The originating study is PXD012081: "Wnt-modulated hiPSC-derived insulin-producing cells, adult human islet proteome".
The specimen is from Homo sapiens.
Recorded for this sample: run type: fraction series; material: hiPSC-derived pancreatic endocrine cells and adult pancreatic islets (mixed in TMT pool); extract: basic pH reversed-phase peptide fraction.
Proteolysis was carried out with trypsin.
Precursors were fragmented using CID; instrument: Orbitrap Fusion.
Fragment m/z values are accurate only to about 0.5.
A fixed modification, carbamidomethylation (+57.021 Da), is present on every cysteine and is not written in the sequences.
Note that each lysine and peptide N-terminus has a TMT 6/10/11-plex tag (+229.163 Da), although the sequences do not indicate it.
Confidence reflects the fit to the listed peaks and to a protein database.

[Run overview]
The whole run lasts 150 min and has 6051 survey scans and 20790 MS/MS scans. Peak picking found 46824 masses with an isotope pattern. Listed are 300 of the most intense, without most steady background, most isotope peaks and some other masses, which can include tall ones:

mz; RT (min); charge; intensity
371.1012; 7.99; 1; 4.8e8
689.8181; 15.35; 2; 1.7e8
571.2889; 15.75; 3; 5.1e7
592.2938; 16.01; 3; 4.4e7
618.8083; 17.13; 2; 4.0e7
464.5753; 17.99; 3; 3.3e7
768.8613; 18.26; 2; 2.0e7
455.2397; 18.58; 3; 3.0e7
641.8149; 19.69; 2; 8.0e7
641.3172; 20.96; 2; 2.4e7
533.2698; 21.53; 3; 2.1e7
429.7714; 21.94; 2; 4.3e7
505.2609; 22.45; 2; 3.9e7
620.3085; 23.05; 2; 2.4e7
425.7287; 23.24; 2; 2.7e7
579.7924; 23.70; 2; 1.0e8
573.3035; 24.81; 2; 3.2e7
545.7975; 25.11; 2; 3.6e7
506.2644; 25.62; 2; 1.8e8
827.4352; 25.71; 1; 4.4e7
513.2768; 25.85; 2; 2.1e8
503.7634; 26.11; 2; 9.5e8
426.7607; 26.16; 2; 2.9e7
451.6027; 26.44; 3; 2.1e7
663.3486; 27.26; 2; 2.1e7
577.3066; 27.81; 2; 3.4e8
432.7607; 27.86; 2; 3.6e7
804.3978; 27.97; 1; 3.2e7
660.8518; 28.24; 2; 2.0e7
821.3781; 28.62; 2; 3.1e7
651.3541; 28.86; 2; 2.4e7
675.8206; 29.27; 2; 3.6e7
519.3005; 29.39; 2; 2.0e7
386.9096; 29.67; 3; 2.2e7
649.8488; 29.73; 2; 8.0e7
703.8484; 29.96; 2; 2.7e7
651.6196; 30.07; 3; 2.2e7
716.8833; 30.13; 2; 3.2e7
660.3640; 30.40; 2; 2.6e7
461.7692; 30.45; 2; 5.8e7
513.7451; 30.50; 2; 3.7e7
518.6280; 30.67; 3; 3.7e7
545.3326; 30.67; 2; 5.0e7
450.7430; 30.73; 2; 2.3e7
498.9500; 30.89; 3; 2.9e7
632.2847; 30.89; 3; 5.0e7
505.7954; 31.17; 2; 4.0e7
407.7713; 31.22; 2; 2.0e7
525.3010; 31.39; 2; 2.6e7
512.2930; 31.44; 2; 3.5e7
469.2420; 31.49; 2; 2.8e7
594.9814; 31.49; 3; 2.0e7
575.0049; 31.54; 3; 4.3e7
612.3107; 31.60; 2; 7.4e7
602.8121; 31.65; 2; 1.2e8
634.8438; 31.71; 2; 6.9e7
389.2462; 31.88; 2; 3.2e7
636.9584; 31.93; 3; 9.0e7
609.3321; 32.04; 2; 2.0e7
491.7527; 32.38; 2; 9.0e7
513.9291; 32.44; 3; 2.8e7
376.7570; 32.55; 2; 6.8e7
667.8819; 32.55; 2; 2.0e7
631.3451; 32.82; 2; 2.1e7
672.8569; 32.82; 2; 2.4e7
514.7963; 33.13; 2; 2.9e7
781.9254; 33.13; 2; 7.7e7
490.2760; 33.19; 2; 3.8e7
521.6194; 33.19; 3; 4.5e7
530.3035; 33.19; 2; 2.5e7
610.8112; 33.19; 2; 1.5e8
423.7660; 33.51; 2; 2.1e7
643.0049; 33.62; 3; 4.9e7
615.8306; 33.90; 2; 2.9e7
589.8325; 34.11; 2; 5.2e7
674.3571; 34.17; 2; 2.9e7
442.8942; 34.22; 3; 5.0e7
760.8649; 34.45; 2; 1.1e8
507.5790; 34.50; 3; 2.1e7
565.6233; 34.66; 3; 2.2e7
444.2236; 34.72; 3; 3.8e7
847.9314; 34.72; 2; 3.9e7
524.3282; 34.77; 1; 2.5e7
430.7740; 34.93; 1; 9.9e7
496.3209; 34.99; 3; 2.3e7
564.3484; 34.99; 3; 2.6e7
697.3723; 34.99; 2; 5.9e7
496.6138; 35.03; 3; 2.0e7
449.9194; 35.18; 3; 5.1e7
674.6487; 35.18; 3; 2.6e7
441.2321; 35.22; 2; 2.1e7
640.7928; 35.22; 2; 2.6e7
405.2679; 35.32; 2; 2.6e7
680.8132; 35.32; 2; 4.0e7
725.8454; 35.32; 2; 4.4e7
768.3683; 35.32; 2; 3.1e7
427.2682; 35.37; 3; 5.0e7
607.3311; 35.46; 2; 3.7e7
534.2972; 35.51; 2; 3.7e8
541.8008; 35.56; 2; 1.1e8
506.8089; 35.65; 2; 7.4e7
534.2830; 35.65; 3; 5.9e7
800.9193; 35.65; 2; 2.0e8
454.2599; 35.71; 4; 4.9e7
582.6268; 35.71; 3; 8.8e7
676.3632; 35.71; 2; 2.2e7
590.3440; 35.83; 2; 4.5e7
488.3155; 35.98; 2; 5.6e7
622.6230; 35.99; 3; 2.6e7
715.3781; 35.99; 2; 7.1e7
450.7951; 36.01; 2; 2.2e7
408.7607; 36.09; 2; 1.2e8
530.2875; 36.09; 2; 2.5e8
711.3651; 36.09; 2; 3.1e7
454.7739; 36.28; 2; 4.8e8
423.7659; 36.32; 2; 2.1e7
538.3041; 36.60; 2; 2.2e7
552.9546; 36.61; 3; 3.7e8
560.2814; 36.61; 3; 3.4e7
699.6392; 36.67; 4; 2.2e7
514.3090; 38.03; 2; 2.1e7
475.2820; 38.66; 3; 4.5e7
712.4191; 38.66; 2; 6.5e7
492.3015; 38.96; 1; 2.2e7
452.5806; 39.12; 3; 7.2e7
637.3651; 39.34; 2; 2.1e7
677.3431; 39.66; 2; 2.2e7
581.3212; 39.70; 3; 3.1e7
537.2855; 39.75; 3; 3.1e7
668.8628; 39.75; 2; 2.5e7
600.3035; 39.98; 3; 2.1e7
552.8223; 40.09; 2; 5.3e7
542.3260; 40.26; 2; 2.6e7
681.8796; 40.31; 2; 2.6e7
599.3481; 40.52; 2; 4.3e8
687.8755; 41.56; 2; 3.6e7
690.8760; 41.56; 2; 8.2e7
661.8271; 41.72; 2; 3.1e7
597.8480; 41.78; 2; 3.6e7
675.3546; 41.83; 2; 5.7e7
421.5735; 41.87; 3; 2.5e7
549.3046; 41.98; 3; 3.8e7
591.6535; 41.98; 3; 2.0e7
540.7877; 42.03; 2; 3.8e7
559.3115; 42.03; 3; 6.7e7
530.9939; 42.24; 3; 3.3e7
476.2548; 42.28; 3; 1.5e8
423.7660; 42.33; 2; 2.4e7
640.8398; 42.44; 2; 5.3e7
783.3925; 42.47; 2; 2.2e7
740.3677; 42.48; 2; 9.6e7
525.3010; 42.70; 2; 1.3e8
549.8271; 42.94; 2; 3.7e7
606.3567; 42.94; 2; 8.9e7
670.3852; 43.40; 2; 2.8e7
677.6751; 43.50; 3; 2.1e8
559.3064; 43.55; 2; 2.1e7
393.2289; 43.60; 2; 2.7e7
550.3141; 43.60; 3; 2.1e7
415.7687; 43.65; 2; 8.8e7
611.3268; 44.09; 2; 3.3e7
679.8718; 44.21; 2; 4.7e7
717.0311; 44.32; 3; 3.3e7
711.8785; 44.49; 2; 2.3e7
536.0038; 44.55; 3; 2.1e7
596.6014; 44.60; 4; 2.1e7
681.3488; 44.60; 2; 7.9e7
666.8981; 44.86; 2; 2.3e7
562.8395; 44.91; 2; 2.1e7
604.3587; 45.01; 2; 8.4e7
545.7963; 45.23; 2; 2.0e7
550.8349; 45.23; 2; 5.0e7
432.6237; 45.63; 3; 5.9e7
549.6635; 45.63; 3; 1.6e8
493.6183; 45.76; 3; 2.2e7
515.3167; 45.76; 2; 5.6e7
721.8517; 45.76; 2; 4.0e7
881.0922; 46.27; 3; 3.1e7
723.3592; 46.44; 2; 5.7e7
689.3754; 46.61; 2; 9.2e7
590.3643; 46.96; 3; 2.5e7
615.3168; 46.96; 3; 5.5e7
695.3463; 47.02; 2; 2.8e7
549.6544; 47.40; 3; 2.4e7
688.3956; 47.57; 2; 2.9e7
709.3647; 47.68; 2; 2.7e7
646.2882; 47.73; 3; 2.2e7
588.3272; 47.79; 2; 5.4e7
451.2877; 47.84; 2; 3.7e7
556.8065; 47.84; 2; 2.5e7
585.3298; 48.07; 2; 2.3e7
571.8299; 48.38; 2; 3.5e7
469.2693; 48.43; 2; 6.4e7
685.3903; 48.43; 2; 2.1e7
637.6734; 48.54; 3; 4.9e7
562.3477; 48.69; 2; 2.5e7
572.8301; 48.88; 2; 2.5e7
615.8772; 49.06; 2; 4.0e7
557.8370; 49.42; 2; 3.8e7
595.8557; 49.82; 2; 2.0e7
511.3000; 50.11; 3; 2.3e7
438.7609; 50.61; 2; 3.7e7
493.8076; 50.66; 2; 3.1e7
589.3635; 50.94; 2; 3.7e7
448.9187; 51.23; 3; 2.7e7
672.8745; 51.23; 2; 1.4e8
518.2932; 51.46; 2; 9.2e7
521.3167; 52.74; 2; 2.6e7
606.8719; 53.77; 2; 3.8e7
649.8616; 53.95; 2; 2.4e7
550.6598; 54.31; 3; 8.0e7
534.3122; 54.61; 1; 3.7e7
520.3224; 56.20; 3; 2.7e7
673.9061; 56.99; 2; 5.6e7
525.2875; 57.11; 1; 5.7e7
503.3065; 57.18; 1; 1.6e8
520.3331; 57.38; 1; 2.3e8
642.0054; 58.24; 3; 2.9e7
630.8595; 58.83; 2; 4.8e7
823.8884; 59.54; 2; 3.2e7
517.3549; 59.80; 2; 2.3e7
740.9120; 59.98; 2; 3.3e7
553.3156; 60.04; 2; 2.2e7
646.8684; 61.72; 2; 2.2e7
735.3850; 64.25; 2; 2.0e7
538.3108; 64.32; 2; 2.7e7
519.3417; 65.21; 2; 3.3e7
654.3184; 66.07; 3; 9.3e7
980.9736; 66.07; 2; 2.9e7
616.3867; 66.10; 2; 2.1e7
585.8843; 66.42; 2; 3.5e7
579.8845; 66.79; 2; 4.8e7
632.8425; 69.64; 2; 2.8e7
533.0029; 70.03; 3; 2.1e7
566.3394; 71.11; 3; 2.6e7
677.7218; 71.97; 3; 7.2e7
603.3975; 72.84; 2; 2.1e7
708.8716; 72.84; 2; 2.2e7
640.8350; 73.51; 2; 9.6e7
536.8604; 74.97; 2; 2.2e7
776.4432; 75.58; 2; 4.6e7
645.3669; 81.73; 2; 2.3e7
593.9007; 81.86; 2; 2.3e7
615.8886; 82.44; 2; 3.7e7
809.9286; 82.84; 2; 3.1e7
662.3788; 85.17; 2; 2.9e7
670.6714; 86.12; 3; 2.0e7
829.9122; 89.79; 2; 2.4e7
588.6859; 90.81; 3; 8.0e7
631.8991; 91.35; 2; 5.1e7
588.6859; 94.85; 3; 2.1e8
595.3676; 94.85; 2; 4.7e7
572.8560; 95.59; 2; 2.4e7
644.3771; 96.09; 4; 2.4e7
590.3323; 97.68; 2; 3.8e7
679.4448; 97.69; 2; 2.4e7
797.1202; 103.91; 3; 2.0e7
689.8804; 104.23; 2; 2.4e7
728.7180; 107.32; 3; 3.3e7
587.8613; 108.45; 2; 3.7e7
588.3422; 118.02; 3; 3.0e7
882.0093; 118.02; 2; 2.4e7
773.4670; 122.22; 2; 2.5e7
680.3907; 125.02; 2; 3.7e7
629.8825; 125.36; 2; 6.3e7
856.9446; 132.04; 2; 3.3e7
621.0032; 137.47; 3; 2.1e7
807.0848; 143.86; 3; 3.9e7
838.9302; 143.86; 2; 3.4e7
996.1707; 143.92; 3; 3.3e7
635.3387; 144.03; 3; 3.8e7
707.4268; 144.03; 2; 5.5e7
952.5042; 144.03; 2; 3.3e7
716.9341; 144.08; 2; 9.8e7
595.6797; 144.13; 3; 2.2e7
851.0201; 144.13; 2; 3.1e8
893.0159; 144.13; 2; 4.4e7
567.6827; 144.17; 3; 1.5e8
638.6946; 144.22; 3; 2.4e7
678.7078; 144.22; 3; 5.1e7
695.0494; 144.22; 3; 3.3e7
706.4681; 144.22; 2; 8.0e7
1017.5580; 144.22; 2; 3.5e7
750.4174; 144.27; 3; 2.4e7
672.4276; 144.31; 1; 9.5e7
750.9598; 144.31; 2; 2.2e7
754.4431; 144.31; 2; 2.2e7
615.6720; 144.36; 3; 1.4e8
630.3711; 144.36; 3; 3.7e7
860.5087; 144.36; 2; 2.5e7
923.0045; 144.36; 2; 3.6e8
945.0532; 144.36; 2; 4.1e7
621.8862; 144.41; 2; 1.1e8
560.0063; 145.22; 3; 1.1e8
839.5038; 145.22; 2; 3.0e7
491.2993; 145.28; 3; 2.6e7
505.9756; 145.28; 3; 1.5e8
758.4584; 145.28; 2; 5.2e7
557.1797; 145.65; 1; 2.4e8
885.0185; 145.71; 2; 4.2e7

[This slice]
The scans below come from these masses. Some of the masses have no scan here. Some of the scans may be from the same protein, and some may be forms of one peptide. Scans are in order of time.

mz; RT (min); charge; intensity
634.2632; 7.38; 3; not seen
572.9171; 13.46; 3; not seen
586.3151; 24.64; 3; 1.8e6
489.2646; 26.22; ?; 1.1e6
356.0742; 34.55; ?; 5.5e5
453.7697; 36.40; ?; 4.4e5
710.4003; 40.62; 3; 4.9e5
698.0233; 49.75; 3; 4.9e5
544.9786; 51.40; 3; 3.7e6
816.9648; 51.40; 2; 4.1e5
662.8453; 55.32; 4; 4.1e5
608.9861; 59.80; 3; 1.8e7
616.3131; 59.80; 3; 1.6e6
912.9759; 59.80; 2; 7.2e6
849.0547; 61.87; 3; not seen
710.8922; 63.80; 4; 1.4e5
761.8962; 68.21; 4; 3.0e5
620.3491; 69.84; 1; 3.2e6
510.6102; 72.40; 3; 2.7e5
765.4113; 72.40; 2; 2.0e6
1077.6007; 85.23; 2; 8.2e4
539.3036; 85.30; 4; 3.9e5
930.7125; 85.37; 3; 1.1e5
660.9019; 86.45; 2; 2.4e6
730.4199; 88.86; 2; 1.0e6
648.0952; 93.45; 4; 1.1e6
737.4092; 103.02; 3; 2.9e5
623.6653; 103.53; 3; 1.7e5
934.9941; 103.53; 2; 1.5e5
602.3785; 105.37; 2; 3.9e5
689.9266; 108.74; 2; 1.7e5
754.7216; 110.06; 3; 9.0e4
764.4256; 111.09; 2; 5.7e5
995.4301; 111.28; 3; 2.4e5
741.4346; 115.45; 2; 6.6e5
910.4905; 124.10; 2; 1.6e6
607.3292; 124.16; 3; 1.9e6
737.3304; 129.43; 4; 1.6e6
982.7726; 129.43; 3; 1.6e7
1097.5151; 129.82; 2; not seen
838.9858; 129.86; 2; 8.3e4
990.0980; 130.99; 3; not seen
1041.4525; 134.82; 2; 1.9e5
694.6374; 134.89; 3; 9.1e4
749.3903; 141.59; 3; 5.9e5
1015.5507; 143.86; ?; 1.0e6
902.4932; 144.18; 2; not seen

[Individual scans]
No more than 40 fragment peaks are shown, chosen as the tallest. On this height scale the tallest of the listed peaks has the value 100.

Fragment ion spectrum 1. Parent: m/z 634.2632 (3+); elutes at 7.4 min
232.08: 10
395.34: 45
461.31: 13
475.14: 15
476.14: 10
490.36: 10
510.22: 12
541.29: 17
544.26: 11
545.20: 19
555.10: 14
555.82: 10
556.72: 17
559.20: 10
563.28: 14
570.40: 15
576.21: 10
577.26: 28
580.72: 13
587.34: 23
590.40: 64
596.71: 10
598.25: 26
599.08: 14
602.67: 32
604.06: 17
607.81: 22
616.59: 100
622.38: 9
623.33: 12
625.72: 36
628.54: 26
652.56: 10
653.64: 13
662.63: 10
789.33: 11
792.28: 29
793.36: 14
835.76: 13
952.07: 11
Candidate sequences:
1. YGHSDCCSQSEEGR (almost certain, 99%)
Fragment matches:
b5++ 395.34
y7 792.28
y5 577.26
precursor-H2O+++ 628.54
b3 587.34
y9++ 556.72
b6++ 475.14
y7 isotope 793.36
b7++ 555.10
b12++ 835.76
b5 789.33
b9++ 662.63
y2 232.08
y4 490.36
y5-H2O or a3 559.20

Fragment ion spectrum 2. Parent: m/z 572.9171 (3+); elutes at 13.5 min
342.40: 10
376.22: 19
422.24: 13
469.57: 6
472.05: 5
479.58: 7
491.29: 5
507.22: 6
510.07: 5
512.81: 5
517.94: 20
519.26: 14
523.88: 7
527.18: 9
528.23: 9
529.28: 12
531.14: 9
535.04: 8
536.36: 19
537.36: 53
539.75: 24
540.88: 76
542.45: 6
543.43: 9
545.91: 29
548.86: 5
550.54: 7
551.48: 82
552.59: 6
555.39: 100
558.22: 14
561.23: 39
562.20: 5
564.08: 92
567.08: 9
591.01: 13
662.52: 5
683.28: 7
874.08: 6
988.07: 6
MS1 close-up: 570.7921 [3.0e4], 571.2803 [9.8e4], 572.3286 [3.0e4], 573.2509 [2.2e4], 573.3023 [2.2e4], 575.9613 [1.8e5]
Candidate sequences:
1. DADNDNCM(ox)CK (highly likely, 90%)
Fragment matches:
b7++ 517.94
y1 376.22
y2 536.36
y2-NH3 519.26
b8++ 591.01
y4++ 422.24
y3++ 342.40
b3 531.14
precursor-H2O+++ 567.08
y3 683.28

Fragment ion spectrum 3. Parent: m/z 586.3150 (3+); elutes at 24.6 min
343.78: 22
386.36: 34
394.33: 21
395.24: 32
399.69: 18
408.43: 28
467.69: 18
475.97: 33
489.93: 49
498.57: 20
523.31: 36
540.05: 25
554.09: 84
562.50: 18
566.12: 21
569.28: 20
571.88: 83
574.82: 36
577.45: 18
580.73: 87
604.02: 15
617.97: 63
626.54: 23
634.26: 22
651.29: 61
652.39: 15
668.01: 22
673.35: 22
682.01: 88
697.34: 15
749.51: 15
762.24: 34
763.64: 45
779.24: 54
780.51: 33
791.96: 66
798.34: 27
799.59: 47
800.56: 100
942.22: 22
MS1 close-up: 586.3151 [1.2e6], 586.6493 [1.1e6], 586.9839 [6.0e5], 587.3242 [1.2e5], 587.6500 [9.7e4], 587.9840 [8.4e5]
Candidate sequences:
1. RISQTYQQQYGR (almost certain, 99%)
Fragment matches:
b9++ 682.01
precursor-H2O+++ 580.73
b7++ 554.09
b11++ 791.96
b8++ 617.97
y5 651.29
y6 779.24
b6++ 489.93
b10++ 763.64
y4 523.31
b1 386.36
y3 395.24
b5++ 408.43
y5-NH3 634.26
y9-H2O++ 577.45
y5 isotope 652.39

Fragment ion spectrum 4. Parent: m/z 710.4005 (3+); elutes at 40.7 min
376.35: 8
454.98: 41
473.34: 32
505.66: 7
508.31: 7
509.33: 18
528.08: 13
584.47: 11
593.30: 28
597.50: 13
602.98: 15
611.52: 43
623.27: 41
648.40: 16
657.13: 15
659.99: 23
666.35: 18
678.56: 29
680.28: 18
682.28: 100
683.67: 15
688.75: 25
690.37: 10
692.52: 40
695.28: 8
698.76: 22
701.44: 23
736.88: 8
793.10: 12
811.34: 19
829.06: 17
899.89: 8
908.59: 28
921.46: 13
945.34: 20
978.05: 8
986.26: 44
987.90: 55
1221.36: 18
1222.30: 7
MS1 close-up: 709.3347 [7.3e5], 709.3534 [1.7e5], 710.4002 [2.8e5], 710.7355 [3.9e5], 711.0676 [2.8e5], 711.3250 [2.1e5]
Candidate sequences:
1. TQSRPGGPPNPPGPSPK (almost certain, 99%)
Fragment matches:
b10++ 611.52
y7++ 454.98
y2 473.34
y7 908.59
b11++ 659.99
y6 811.34
y12++ 666.35
b15++ 829.06
y1 376.35
b13++ 736.88
y16++ 899.89
b8++ 505.66

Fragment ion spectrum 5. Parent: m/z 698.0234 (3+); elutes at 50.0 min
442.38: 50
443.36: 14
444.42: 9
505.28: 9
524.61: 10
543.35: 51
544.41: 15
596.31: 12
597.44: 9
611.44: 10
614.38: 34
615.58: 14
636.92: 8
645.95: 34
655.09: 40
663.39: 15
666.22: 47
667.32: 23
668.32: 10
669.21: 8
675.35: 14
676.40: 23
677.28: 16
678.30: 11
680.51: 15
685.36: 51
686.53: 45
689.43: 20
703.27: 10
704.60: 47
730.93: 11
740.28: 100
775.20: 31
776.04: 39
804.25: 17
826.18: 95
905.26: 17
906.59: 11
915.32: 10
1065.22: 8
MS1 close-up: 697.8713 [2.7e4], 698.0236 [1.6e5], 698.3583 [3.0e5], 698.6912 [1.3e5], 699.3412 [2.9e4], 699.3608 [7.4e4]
Candidate sequences:
1. ATATETTCQDVAATPVAR (highly likely, 90%)
Fragment matches:
b12++ 740.28
b14++ 826.18
y7 685.36
y5 543.35
y4 442.38
b11++ 704.60
b10++ 655.09
b10-H2O++ 645.95
y6 614.38
b13++ 775.20
b6 804.25
y5 isotope 544.41
a5 675.35
y4 isotope 443.36
y6-H2O 596.31
b12-H2O++ 730.93
b5 703.27

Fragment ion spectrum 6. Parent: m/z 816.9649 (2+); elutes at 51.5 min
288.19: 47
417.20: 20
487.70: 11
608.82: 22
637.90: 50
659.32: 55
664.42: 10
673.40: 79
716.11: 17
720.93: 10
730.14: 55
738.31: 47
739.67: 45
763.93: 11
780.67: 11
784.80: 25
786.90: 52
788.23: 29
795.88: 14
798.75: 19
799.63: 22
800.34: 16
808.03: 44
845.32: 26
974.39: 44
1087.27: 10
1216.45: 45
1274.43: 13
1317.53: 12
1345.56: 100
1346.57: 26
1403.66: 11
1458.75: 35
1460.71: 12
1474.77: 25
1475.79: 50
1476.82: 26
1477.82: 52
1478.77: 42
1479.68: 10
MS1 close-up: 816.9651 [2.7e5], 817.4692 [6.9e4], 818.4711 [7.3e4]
Candidate sequences:
1. EKEELEEIR (almost certain, 99%)
Fragment matches:
b7 1345.56
b7++ 673.40
y5 659.32
y8++ 637.90
y2 288.19
b6 1216.45
precursor-H2O++ 808.03
b4 974.39
b8 1458.75
y6 788.23
b3 845.32
b7 isotope 1346.57
b6++ 608.82
y3 417.20
b2 716.11
y8 1274.43
a7 1317.53
b4++ 487.70
b5 1087.27

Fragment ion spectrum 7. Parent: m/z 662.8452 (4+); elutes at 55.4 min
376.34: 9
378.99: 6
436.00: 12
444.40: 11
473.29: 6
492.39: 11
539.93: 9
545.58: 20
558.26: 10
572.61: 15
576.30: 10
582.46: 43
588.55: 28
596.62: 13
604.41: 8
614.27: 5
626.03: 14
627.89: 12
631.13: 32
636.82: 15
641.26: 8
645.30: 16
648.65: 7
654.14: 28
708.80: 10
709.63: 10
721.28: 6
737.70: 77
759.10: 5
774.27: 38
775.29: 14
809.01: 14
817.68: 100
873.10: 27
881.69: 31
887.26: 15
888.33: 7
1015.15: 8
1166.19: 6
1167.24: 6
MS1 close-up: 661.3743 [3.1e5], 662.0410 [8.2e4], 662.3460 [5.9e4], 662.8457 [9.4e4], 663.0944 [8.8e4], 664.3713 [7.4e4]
Candidate sequences:
1. CPASEIQCGSGECIHKK (almost certain, 99%)
Fragment matches:
y10++ 817.68
y9++ 737.70
b5 774.27
y11++ 881.69
b8++ 588.55
y10+++ 545.58
b4 645.30
y5++ 572.61
b6 887.26
y6++ 636.82
b5 isotope 775.29
y3++ 436.00
y4++ or y9+++ 492.39
b6++ 444.40
b3 558.26
y8++ 708.80
y1 376.34
b6 isotope 888.33
y15+++ 721.28

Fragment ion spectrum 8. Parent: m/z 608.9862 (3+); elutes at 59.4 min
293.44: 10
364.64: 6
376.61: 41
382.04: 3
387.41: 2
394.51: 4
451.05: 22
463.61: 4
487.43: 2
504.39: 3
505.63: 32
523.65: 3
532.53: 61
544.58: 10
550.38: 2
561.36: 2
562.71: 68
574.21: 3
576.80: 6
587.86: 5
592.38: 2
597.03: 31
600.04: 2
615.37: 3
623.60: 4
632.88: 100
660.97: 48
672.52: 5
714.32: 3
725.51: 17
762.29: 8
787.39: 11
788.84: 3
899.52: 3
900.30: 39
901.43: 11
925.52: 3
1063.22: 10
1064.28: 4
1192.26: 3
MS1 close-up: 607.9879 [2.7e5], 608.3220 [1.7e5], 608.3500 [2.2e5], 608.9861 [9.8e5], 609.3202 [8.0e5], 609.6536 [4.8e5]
Candidate sequences:
1. QDAQDLYEAGEK (almost certain, 99%)
Fragment matches:
b7++ 532.53
b10++ 660.97
y1 376.61
b6 900.30
y2 505.63
b8++ 597.03
b6++ 451.05
b11++ or y11-H2O++ 725.51
b6 isotope 901.43
b5 787.39
b3 or y3-H2O 544.58
y5 762.29
b8-H2O++ 587.86
b4 672.52
y4-H2O 615.37
y6 925.52
y2-H2O 487.43

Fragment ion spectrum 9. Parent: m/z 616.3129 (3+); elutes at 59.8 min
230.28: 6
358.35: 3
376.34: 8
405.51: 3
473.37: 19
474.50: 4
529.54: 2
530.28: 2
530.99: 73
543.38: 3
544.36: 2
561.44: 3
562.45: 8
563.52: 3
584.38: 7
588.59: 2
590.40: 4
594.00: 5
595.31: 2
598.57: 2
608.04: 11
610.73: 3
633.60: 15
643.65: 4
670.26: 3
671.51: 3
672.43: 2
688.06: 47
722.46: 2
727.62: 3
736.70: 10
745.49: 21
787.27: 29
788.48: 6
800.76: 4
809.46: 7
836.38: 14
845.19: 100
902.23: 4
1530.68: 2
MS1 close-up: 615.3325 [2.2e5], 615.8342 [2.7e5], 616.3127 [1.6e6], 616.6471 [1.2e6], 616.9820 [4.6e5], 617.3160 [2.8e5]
Candidate sequences: no confident match

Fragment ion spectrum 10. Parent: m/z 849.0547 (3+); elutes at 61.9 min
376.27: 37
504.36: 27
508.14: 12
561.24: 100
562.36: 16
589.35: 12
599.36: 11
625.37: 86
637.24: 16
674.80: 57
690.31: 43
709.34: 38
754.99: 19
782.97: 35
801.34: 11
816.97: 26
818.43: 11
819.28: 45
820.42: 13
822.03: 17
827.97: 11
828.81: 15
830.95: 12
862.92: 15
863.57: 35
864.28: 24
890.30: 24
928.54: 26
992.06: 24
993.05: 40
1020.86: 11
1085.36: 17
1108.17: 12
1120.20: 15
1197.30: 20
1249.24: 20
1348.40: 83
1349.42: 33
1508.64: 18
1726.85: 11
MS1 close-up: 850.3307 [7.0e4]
Candidate sequences:
1. CCQGQEQEVCFAEEGQK (almost certain, 99%)
Fragment matches:
y3 561.24
b8++ 625.37
b9 1348.40
b9++ 674.80
y5 819.28
y4 690.31
b14++ 993.05
y1 376.27
b12++ 863.57
b9 isotope 1349.42
y2 504.36
b13++ 928.54
y6 890.30
y8 1197.30
b8 1249.24
b10++ 754.99
b10 1508.64
b16++ 1085.36
y3 isotope 562.36
b11++ 828.81
b7 1120.20
y5 isotope 820.42
y8++ 599.36
y5-H2O 801.34

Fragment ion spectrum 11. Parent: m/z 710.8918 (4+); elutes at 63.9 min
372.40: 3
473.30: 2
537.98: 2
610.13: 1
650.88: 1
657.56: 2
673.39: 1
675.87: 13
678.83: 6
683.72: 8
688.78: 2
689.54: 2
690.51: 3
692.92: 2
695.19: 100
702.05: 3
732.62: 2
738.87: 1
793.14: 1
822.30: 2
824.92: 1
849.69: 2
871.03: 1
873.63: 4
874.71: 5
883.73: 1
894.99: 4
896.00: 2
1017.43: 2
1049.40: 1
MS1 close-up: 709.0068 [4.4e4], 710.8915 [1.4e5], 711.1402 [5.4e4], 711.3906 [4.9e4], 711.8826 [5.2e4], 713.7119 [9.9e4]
Candidate sequences:
1. M(ox)SVTEGGIKYPETTEGGRPK (highly likely, 90%)
Fragment matches:
y15+++ 683.72
y5++ 372.40
b9++ 689.54
y2 473.30

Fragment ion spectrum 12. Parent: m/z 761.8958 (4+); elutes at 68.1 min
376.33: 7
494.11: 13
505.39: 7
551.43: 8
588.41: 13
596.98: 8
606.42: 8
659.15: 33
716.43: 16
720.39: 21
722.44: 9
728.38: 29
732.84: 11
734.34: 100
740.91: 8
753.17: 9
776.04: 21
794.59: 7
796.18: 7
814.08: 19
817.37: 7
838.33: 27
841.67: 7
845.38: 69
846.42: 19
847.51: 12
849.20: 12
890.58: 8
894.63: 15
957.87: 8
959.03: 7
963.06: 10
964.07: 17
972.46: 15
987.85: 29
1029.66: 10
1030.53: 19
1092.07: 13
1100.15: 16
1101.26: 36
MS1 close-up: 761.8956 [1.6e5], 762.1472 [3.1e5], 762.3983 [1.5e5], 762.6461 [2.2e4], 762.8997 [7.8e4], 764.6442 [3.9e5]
Candidate sequences:
1. TSGLAGEPEGELSKEDHENTEK (almost certain, 99%)
Fragment matches:
y15+++ 734.34
b7 845.38
b5 659.15
y13++ 987.85
y4 720.39
b18+++ 776.04
b7 isotope 846.42
b16++ 1030.53
b6 716.43
y11++ 894.63
b15++ 972.46
b4 or y3-H2O 588.41
y5 849.20
b17+++ 732.84
y7++ 551.43
b21+++ 890.58
y11+++ 596.98
y3 606.42
y1 376.33
y17+++ 796.18
y9++ 794.59
y2 505.39
a7 817.37

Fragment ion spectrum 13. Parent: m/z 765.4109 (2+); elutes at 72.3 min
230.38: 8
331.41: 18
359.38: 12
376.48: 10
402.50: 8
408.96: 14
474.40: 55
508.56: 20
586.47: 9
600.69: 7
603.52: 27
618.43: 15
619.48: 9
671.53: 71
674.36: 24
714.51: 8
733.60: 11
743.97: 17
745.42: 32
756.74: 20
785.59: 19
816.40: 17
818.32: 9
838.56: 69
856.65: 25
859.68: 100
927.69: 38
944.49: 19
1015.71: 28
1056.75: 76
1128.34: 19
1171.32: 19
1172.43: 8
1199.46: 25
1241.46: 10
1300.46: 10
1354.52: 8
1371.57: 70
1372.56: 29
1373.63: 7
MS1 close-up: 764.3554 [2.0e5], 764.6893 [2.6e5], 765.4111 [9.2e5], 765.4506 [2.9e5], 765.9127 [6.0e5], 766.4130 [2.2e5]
Candidate sequences:
1. EDEAAAQALIGGR (almost certain, 99%)
Fragment matches:
y11 1056.75
b2 474.40
y10 927.69
b5 745.42
b8 1015.71
b3 603.52
y9 856.65
b4 674.36
precursor-H2O++ 756.74
b7 944.49
y8 785.59
a1 331.41
b6 816.40
b1 359.38
y6 586.47
y7 714.51
y4 402.50

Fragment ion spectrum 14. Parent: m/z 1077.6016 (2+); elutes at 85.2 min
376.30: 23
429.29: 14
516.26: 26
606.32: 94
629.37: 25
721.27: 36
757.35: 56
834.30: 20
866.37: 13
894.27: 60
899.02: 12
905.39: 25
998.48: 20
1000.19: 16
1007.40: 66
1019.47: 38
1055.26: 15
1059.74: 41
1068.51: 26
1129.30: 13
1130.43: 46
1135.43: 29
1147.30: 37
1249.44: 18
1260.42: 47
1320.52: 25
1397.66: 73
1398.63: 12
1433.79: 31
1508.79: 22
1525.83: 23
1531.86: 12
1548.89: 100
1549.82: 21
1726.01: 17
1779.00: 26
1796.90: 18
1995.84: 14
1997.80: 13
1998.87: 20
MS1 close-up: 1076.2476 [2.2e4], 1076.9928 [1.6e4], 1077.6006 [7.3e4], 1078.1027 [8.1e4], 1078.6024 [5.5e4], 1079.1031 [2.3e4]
Candidate sequences:
1. QASIQHIQNAIDTEK (almost certain, 99%)
Fragment matches:
b12 1548.89
y3 606.32
y10 1397.66
b7 1007.40
b6 894.27
b5 757.35
y9 1260.42
y7 1019.47
y8 1147.30
y4 721.27
b11 1433.79
b8 1135.43
b3 516.26
precursor-H2O++ 1068.51
b14 or y14-H2O 1779.00
b10 1320.52
b4 629.37
y6 905.39
y11 1525.83
y1 376.30
y11-NH3 1508.79
b12 isotope 1549.82
y5 834.30
b9 1249.44
y14 1796.90
y13 1726.01
b2 429.29
a6 866.37
b12-NH3 1531.86
y14++ 899.02
y10 isotope 1398.63

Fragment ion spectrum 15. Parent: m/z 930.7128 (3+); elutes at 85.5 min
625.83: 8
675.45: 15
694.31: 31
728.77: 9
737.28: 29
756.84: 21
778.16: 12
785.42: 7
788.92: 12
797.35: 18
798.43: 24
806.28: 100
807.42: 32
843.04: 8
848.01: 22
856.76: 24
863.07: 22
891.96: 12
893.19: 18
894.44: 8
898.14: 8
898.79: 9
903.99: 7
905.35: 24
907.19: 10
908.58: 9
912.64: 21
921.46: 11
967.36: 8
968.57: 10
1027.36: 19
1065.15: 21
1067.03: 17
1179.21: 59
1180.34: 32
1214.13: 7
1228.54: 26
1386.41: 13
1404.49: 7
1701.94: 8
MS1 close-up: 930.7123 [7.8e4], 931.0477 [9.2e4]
Candidate sequences: none found

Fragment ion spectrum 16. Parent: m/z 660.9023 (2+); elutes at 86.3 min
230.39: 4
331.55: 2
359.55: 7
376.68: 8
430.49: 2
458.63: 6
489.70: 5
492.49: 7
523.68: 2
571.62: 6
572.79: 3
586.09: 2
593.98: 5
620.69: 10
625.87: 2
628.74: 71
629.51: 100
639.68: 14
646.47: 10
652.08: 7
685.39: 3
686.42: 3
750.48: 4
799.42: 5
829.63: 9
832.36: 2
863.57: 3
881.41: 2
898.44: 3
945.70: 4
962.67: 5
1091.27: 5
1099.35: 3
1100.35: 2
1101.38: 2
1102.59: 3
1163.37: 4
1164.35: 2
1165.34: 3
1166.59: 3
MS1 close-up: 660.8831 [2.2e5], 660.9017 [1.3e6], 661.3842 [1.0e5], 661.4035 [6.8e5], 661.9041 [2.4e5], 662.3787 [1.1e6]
Candidate sequences:
1. EVLNM(ox)LK (highly likely, 90%)
Fragment matches:
y1 376.68
precursor-H2O++ 652.08
b2 458.63
b3 571.62
y6 962.67
y2 489.70
y4 750.48
y5 863.57
b3 isotope 572.79
a1 331.55
a2 430.49

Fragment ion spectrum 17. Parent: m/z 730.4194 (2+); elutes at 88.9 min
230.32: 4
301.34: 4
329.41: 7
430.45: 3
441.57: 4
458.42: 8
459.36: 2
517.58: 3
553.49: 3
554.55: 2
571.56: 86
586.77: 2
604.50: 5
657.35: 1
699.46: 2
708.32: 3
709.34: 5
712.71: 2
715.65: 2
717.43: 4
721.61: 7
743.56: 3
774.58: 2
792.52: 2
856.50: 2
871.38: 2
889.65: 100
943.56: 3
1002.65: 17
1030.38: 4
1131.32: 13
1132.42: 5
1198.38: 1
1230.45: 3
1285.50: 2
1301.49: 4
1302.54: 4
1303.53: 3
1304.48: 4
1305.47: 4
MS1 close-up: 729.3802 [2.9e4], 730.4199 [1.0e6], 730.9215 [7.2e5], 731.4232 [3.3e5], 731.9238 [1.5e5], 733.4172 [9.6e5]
Candidate sequences:
1. VTSSLGDIPVSR (almost certain, 99%)
Fragment matches:
b7 889.65
y5 571.56
b8 1002.65
y4 458.42
precursor-H2O++ 721.61
b1 329.41
b4 604.50
b5 717.43
a1 301.34
y9 943.56
y5-H2O 553.49
b2 430.45
b3 517.58
y7 743.56
b5-H2O 699.46
b6 774.58
y8 856.50
y4 isotope 459.36

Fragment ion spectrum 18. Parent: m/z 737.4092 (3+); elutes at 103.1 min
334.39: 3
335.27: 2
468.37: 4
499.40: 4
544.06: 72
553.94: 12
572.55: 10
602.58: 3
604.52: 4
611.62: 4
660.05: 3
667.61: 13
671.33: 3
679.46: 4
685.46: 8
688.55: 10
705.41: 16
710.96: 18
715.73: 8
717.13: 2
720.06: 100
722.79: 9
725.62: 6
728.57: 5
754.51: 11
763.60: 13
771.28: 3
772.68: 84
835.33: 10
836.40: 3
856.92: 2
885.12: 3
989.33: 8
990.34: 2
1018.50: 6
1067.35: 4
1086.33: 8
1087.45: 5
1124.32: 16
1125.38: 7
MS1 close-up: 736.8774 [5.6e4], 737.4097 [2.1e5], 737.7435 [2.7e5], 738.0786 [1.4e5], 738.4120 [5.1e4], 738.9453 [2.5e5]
Candidate sequences:
1. TSGPLSPPTGPPGPAPAGPAVR (highly likely, 90%)
Fragment matches:
y16++ 720.06
b15++ 772.68
y12++ 544.06
y16-H2O++ 710.96
b10 1124.32
y17++ or b15-H2O++ 763.60
y17-H2O++ or b6-H2O 754.51
y13++ 572.55
y9 835.33
b13++ 688.55
y12 1086.33
y11 989.33
b5 685.46
b10 isotope 1125.38
b21++ 1018.50
y12 isotope 1087.45
b13-H2O++ 679.46
y5 499.40
b9 1067.35
y15++ 671.33
b12++ 660.05
y9 isotope 836.40
b18++ 885.12
y11 isotope 990.34

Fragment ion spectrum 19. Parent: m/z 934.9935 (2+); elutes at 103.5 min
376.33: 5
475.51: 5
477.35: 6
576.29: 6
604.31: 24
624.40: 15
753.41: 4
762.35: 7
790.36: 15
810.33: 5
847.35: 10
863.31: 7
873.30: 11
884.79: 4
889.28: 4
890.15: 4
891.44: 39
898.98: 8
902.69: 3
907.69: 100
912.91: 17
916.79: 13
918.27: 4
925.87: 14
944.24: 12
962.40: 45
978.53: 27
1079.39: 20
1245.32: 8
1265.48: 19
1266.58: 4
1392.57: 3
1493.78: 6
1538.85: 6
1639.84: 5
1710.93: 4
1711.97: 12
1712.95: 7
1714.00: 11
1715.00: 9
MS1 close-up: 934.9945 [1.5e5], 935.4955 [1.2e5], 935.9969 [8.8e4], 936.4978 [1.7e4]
Candidate sequences:
1. TGSEWTAPGEFTK (almost certain, 99%)
Fragment matches:
y6 907.69
b7 962.40
b6 891.44
y7 978.53
b4 604.31
y8 1079.39
y9 1265.48
b5 790.36
y3 624.40
precursor-H2O++ 925.87
b6-H2O 873.30
b10 1245.32
a5 762.35
a6 863.31
y12 1538.85
y2 477.35
b12 1493.78
a4 576.29
y5 810.33
y1 376.33
b3 475.51
y9 isotope 1266.58
y4 753.41
b11 1392.57

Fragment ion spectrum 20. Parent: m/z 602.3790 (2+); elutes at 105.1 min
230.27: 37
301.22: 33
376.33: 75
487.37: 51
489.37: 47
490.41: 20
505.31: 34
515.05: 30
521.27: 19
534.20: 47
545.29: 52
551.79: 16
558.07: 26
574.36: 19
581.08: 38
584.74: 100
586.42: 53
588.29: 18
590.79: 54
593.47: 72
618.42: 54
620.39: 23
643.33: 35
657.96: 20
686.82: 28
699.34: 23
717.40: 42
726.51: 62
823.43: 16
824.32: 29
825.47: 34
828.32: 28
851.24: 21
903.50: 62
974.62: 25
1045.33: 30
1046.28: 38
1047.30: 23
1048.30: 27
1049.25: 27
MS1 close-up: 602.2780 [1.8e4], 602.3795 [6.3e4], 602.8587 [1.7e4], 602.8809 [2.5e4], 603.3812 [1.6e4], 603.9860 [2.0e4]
Candidate sequences: no confident match

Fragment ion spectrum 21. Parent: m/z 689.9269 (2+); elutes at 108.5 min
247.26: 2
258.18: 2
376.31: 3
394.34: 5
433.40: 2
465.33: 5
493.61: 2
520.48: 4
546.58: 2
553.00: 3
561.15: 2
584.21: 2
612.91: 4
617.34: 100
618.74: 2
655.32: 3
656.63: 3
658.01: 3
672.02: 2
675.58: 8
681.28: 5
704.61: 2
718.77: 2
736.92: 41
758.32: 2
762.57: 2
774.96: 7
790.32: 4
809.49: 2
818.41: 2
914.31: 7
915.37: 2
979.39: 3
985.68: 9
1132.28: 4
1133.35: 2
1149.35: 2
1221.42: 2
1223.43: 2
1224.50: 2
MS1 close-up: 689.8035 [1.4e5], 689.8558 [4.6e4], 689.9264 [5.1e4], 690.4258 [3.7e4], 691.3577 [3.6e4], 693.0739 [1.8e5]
Candidate sequences:
1. GISFQAGLK (more likely than not, 80%)
Fragment matches:
y4 617.34
b8-H2O 985.68
y1 376.31
y7 979.39
b5 762.57

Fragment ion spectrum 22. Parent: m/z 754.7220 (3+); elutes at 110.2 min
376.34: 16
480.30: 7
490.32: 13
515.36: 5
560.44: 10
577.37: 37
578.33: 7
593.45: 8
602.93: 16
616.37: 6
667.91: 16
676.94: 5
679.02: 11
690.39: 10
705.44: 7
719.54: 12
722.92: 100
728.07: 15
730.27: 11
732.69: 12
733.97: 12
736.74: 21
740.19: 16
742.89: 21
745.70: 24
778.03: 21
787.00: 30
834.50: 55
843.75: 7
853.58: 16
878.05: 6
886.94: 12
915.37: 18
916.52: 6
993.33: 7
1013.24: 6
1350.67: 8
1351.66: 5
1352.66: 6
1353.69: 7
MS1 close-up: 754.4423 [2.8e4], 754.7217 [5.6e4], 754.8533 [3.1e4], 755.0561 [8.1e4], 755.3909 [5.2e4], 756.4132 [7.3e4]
Candidate sequences:
1. IM(ox)SYICSQQDTLSNK (almost certain, 99%)
Fragment matches:
b12-H2O++ or y12-H2O++ 834.50
y3 or b3 577.37
b11++ 787.00
b11-H2O++ 778.03
b10++ 736.74
b5 853.58
y1 376.34
y2 or b2 490.32
y13++ or b13++ 886.94
b9++ 679.02
y4 690.39
y3-NH3 560.44
y10++ 705.44
y9-H2O++ 616.37

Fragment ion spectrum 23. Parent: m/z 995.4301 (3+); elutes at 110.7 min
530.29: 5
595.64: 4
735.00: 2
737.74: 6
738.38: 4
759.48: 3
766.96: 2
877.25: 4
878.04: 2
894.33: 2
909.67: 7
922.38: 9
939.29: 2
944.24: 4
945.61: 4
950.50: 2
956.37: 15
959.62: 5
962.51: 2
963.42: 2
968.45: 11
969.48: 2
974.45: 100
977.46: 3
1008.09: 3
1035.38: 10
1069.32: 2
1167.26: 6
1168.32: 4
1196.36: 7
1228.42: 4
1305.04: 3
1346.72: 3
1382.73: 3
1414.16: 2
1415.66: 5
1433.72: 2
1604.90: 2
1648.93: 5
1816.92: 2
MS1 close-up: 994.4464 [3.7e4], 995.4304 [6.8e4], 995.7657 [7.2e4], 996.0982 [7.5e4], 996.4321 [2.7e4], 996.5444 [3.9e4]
Candidate sequences: no peptide assigned

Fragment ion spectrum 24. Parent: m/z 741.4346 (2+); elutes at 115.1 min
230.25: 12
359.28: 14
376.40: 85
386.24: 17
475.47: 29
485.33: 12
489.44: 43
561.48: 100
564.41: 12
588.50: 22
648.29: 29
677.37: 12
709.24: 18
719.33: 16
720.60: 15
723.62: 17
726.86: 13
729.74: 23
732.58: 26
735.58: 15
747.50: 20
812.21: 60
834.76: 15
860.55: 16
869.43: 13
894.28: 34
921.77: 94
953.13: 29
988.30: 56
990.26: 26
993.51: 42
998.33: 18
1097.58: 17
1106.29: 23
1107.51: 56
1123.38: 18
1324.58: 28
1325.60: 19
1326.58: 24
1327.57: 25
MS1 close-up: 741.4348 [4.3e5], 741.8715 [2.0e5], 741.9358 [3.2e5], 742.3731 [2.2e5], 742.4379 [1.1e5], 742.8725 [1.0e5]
Candidate sequences:
1. ESDSVFVLK (almost certain, 99%)
Fragment matches:
b3 561.48
y6 921.77
y1 376.40
y2 489.44
b7 993.51
b6 894.28
b4 648.29
precursor-H2O++ 732.58
y3 588.50
b5 747.50
y5 834.76
y4 735.58
b1 359.28

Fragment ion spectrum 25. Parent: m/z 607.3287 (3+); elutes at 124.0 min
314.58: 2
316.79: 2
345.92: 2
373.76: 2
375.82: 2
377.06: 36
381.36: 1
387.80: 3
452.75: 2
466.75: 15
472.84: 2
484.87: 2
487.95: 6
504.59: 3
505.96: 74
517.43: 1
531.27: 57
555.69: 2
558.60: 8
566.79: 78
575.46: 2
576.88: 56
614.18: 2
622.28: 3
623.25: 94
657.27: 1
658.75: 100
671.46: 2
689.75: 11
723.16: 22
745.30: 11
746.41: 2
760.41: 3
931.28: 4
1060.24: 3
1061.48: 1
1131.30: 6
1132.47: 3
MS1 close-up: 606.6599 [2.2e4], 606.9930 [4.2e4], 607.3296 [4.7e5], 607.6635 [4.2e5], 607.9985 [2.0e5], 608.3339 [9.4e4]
Candidate sequences:
1. EM(ox)APAWEALAEK (almost certain, 98%)
Fragment matches:
b10++ 658.75
b9++ 623.25
b2 505.96
b3 576.88
b11++ 723.16
b5 745.30
b8 1131.30
b6 931.28
b7 1060.24
y9++ 622.28
b8 isotope 1132.47
y5 760.41
b5 isotope 746.41

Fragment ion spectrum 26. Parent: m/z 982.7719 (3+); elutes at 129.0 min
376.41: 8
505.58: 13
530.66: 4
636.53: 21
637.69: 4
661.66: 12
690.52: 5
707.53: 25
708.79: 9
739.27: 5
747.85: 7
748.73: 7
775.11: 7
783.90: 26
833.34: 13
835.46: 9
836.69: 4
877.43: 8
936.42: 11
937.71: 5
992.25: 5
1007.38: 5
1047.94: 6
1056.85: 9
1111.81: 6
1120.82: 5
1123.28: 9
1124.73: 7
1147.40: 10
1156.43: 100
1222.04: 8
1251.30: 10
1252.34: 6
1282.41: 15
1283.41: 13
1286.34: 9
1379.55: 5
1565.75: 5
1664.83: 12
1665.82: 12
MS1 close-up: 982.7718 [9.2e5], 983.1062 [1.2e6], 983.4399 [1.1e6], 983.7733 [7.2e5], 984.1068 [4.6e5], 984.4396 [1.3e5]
Candidate sequences:
1. NADMSEDMQQDAVDCATQAMEK (almost certain, 99%)
Fragment matches:
b19++ 1156.43
y4 707.53
y3 636.53
y9 1282.41
y2 505.58
b13++ 833.34
y9 isotope 1283.41
b13 1664.83
b4 661.66
b13 isotope 1665.82
y6 936.42
b19-H2O++ 1147.40
b21++ 1286.34
b17++ 1056.85
y5 835.46
b6 877.43
y1 376.41
b11++ 747.85
b18-H2O++ 1111.81
b12 1565.75
b10 1379.55
b18++ 1120.82
y3 isotope 637.69

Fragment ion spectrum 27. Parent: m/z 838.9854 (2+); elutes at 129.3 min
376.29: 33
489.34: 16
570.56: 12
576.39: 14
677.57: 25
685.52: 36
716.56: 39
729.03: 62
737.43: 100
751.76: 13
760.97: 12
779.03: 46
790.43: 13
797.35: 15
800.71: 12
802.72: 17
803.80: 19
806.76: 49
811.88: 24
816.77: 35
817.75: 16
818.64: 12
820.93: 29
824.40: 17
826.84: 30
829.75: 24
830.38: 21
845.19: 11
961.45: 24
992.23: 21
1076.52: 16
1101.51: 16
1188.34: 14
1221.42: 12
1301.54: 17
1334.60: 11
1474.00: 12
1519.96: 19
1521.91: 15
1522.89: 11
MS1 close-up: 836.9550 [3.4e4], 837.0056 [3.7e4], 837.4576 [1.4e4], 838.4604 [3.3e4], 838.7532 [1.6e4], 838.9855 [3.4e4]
Candidate sequences:
1. SANVN(deam)EFPVLK (highly likely, 95%)
Fragment matches:
b5 716.56
y4 685.52
y1 376.29
y6 961.45
precursor-H2O++ 829.75
b7 992.23
b10 1301.54
y2 489.34
y7 1076.52
b9 1188.34
b6 845.19

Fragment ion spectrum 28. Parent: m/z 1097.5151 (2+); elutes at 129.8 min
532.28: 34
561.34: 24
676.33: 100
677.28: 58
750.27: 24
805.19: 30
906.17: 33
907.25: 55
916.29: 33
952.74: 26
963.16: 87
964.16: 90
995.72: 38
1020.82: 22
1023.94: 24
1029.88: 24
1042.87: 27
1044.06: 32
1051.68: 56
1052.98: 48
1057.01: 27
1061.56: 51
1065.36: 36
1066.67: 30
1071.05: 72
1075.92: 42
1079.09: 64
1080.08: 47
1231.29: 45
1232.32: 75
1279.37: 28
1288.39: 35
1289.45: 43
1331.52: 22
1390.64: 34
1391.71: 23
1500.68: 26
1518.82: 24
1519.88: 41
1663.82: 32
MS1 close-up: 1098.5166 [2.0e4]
Candidate sequences:
1. SLMDETPLDVCGDEEVR (highly likely, 90%)
Fragment matches:
b4 676.33
y8 963.16
b4 isotope 677.28
b9 1231.29
y11 1288.39
y4 532.28
b6 906.17
b5 805.19
b3 561.34

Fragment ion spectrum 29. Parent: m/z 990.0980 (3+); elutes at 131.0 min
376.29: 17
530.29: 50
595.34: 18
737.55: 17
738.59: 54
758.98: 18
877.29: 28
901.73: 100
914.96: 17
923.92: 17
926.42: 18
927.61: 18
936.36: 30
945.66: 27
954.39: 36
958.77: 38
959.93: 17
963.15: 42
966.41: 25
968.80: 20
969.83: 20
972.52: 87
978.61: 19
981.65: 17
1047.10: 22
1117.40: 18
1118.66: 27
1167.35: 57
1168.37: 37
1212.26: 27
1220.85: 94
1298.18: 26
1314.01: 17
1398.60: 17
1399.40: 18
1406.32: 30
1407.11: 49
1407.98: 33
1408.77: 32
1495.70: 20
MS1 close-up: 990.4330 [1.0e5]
Candidate sequences:
1. NADMSEDMQQDAVDCATQAMEK with a sodium ion in place of a proton (+21.982 Da) (unlocalised) (about even, 40%)
Fragment matches:
b14++ 901.73
b15-H2O++ 972.52
y8 1167.35
b11-H2O++ 738.59
b3 530.29
y8 isotope 1168.37
y6 936.36
b6 877.29
b15++ 981.65
y14++ 923.92
y1 376.29
y11++ 737.55

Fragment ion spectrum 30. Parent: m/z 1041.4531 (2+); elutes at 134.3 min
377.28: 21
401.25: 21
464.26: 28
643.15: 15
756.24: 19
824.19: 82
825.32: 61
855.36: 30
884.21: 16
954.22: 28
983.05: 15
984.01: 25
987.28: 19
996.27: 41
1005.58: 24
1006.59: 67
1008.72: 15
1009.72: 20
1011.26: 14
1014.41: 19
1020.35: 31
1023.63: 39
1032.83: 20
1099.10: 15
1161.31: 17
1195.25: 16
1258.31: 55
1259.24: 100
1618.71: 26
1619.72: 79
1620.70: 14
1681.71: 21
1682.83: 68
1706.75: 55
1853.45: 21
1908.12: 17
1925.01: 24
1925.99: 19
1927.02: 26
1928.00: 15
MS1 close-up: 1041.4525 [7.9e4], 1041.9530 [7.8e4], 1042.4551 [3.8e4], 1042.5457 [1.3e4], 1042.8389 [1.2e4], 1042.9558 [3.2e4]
Candidate sequences:
1. FSPYCVCDYMEPER (almost certain, 99%)
Fragment matches:
y6 824.19
b2 464.26
y12 1618.71
b11 1681.71
b1 377.28
y3 401.25

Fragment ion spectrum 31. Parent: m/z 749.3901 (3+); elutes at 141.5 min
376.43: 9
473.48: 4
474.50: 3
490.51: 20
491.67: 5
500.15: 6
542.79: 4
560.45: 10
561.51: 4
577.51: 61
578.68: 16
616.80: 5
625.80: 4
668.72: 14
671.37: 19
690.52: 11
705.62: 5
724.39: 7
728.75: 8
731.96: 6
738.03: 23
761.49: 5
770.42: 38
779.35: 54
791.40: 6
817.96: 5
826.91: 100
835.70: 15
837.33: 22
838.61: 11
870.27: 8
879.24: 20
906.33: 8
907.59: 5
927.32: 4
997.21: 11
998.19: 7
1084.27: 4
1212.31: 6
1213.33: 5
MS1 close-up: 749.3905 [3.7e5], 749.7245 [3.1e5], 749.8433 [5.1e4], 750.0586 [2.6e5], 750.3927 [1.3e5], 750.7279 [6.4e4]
Relative to scan 22, the neutral mass is about 16.00 Da lighter. Recurring here: scan 22's y1, y4 and y10++. Moved by the same mass, divided by the ion's charge: scan 22's b5 to 837.33, b11++ to 779.35.
Candidate sequences:
1. IMSYICSQQDTLSNK (almost certain, 99%)
Fragment matches:
y3 577.51
b11++ 779.35
b5 837.33
b13++ 879.24
y2 490.51
y3 isotope 578.68
b12++ 835.70
y4 690.52
y1 376.43
y6 906.33
b4 724.39
y5 791.40
y10++ 705.62
y2 isotope 491.67
b7++ 542.79

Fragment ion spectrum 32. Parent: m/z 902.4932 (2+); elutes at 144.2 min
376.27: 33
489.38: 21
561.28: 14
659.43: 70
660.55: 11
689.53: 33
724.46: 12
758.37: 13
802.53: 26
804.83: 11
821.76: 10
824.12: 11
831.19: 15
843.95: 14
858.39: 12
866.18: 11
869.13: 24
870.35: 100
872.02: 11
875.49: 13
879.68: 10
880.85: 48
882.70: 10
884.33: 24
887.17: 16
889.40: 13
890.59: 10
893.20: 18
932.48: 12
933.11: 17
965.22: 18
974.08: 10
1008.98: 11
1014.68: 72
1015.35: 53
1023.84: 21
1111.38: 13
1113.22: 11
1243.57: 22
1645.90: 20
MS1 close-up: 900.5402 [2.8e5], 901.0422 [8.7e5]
Candidate sequences:
1. EWWLAEAQGQK (less likely, 35%)
2. EMAPAWEALAEK (less likely, 25%)
Fragment matches under the best match:
y4 689.53
y1 376.27
b8 1243.57
y3 561.28
y6 889.40

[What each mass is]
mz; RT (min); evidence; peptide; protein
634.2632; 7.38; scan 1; YGHSDCCSQSEEGR; AFP
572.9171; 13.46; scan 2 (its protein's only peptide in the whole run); DADNDNCM(ox)CK; ANGPT1 (rests on one peptide)
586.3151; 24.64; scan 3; RISQTYQQQYGR; ANXA4
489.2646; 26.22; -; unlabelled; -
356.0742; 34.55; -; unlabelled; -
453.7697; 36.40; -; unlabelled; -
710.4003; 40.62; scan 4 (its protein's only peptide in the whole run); TQSRPGGPPNPPGPSPK; WIZ (rests on one peptide)
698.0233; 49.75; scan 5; ATATETTCQDVAATPVAR; MRPS30
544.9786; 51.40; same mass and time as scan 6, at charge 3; EKEELEEIR; RBM25
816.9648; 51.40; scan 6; EKEELEEIR; RBM25
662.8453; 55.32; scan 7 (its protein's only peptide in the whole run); CPASEIQCGSGECIHKK; VLDLR (rests on one peptide)
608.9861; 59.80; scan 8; QDAQDLYEAGEK; ANXA4
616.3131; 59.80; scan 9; unlabelled; -
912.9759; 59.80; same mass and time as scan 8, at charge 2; QDAQDLYEAGEK; ANXA4
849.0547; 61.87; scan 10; CCQGQEQEVCFAEEGQK; AFP
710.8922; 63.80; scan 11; M(ox)SVTEGGIKYPETTEGGRPK; POLR2A
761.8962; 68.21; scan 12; TSGLAGEPEGELSKEDHENTEK; MIA3
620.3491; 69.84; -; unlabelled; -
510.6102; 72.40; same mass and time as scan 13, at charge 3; EDEAAAQALIGGR; PDIA2
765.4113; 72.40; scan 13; EDEAAAQALIGGR; PDIA2
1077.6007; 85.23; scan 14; QASIQHIQNAIDTEK; ATP5PB
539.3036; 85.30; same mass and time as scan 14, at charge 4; QASIQHIQNAIDTEK; ATP5PB
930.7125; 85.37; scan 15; unlabelled; -
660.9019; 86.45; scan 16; EVLNM(ox)LK; GLG1
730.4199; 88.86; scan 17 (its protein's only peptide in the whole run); VTSSLGDIPVSR; GGA2 (rests on one peptide)
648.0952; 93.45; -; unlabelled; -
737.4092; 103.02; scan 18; TSGPLSPPTGPPGPAPAGPAVR; TSC2
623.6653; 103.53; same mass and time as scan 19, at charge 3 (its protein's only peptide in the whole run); TGSEWTAPGEFTK; B4GALNT4 (rests on one peptide)
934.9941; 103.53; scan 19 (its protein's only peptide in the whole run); TGSEWTAPGEFTK; B4GALNT4 (rests on one peptide)
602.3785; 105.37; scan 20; unlabelled; -
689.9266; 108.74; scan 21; GISFQAGLK (uncertain); SH3PXD2B, if the peptide is right
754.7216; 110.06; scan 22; IM(ox)SYICSQQDTLSNK; AFP
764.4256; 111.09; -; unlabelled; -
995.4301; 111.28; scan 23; unlabelled; -
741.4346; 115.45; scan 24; ESDSVFVLK; IGSF3
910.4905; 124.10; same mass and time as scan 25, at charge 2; EM(ox)APAWEALAEK; PDIA2
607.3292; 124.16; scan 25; EM(ox)APAWEALAEK; PDIA2
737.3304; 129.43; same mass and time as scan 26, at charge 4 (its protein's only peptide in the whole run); NADMSEDMQQDAVDCATQAMEK; DYNLL2 (rests on one peptide)
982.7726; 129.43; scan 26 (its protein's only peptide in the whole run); NADMSEDMQQDAVDCATQAMEK; DYNLL2 (rests on one peptide)
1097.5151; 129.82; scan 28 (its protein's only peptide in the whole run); SLMDETPLDVCGDEEVR; PPP1R16A (rests on one peptide)
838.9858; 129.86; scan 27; SANVN(deam)EFPVLK; CSE1L
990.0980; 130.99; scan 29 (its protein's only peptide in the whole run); NADMSEDMQQDAVDCATQAMEK with a sodium ion in place of a proton (+21.982 Da); the site is not settled (only a guess); DYNLL2, if the peptide is right (rests on one peptide)
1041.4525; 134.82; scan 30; FSPYCVCDYMEPER; TSC2
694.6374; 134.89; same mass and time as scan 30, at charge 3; FSPYCVCDYMEPER; TSC2
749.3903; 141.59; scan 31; IMSYICSQQDTLSNK; AFP
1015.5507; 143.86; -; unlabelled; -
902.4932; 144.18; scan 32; EWWLAEAQGQK (only a guess); -

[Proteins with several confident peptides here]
- Scans 1, 10, 22 and 31: 3 peptides of Alpha-fetoprotein (AFP, P02771). These scans cover residues 108-121, 284-298 and 582-598 of its 609 residues.
- Scans 3 and 8: 2 peptides of Annexin A4 (ANXA4, P09525). These scans cover residues 123-134 and 173-184 of its 319 residues.
- Scans 13 and 25: 2 peptides of Protein disulfide-isomerase A2 (PDIA2, Q13087). These scans cover residues 159-171 and 423-434 of its 525 residues.
- Scans 18 and 30: 2 peptides of Tuberin (TSC2, P49815). These scans cover residues 640-653 and 659-680 of its 1807 residues.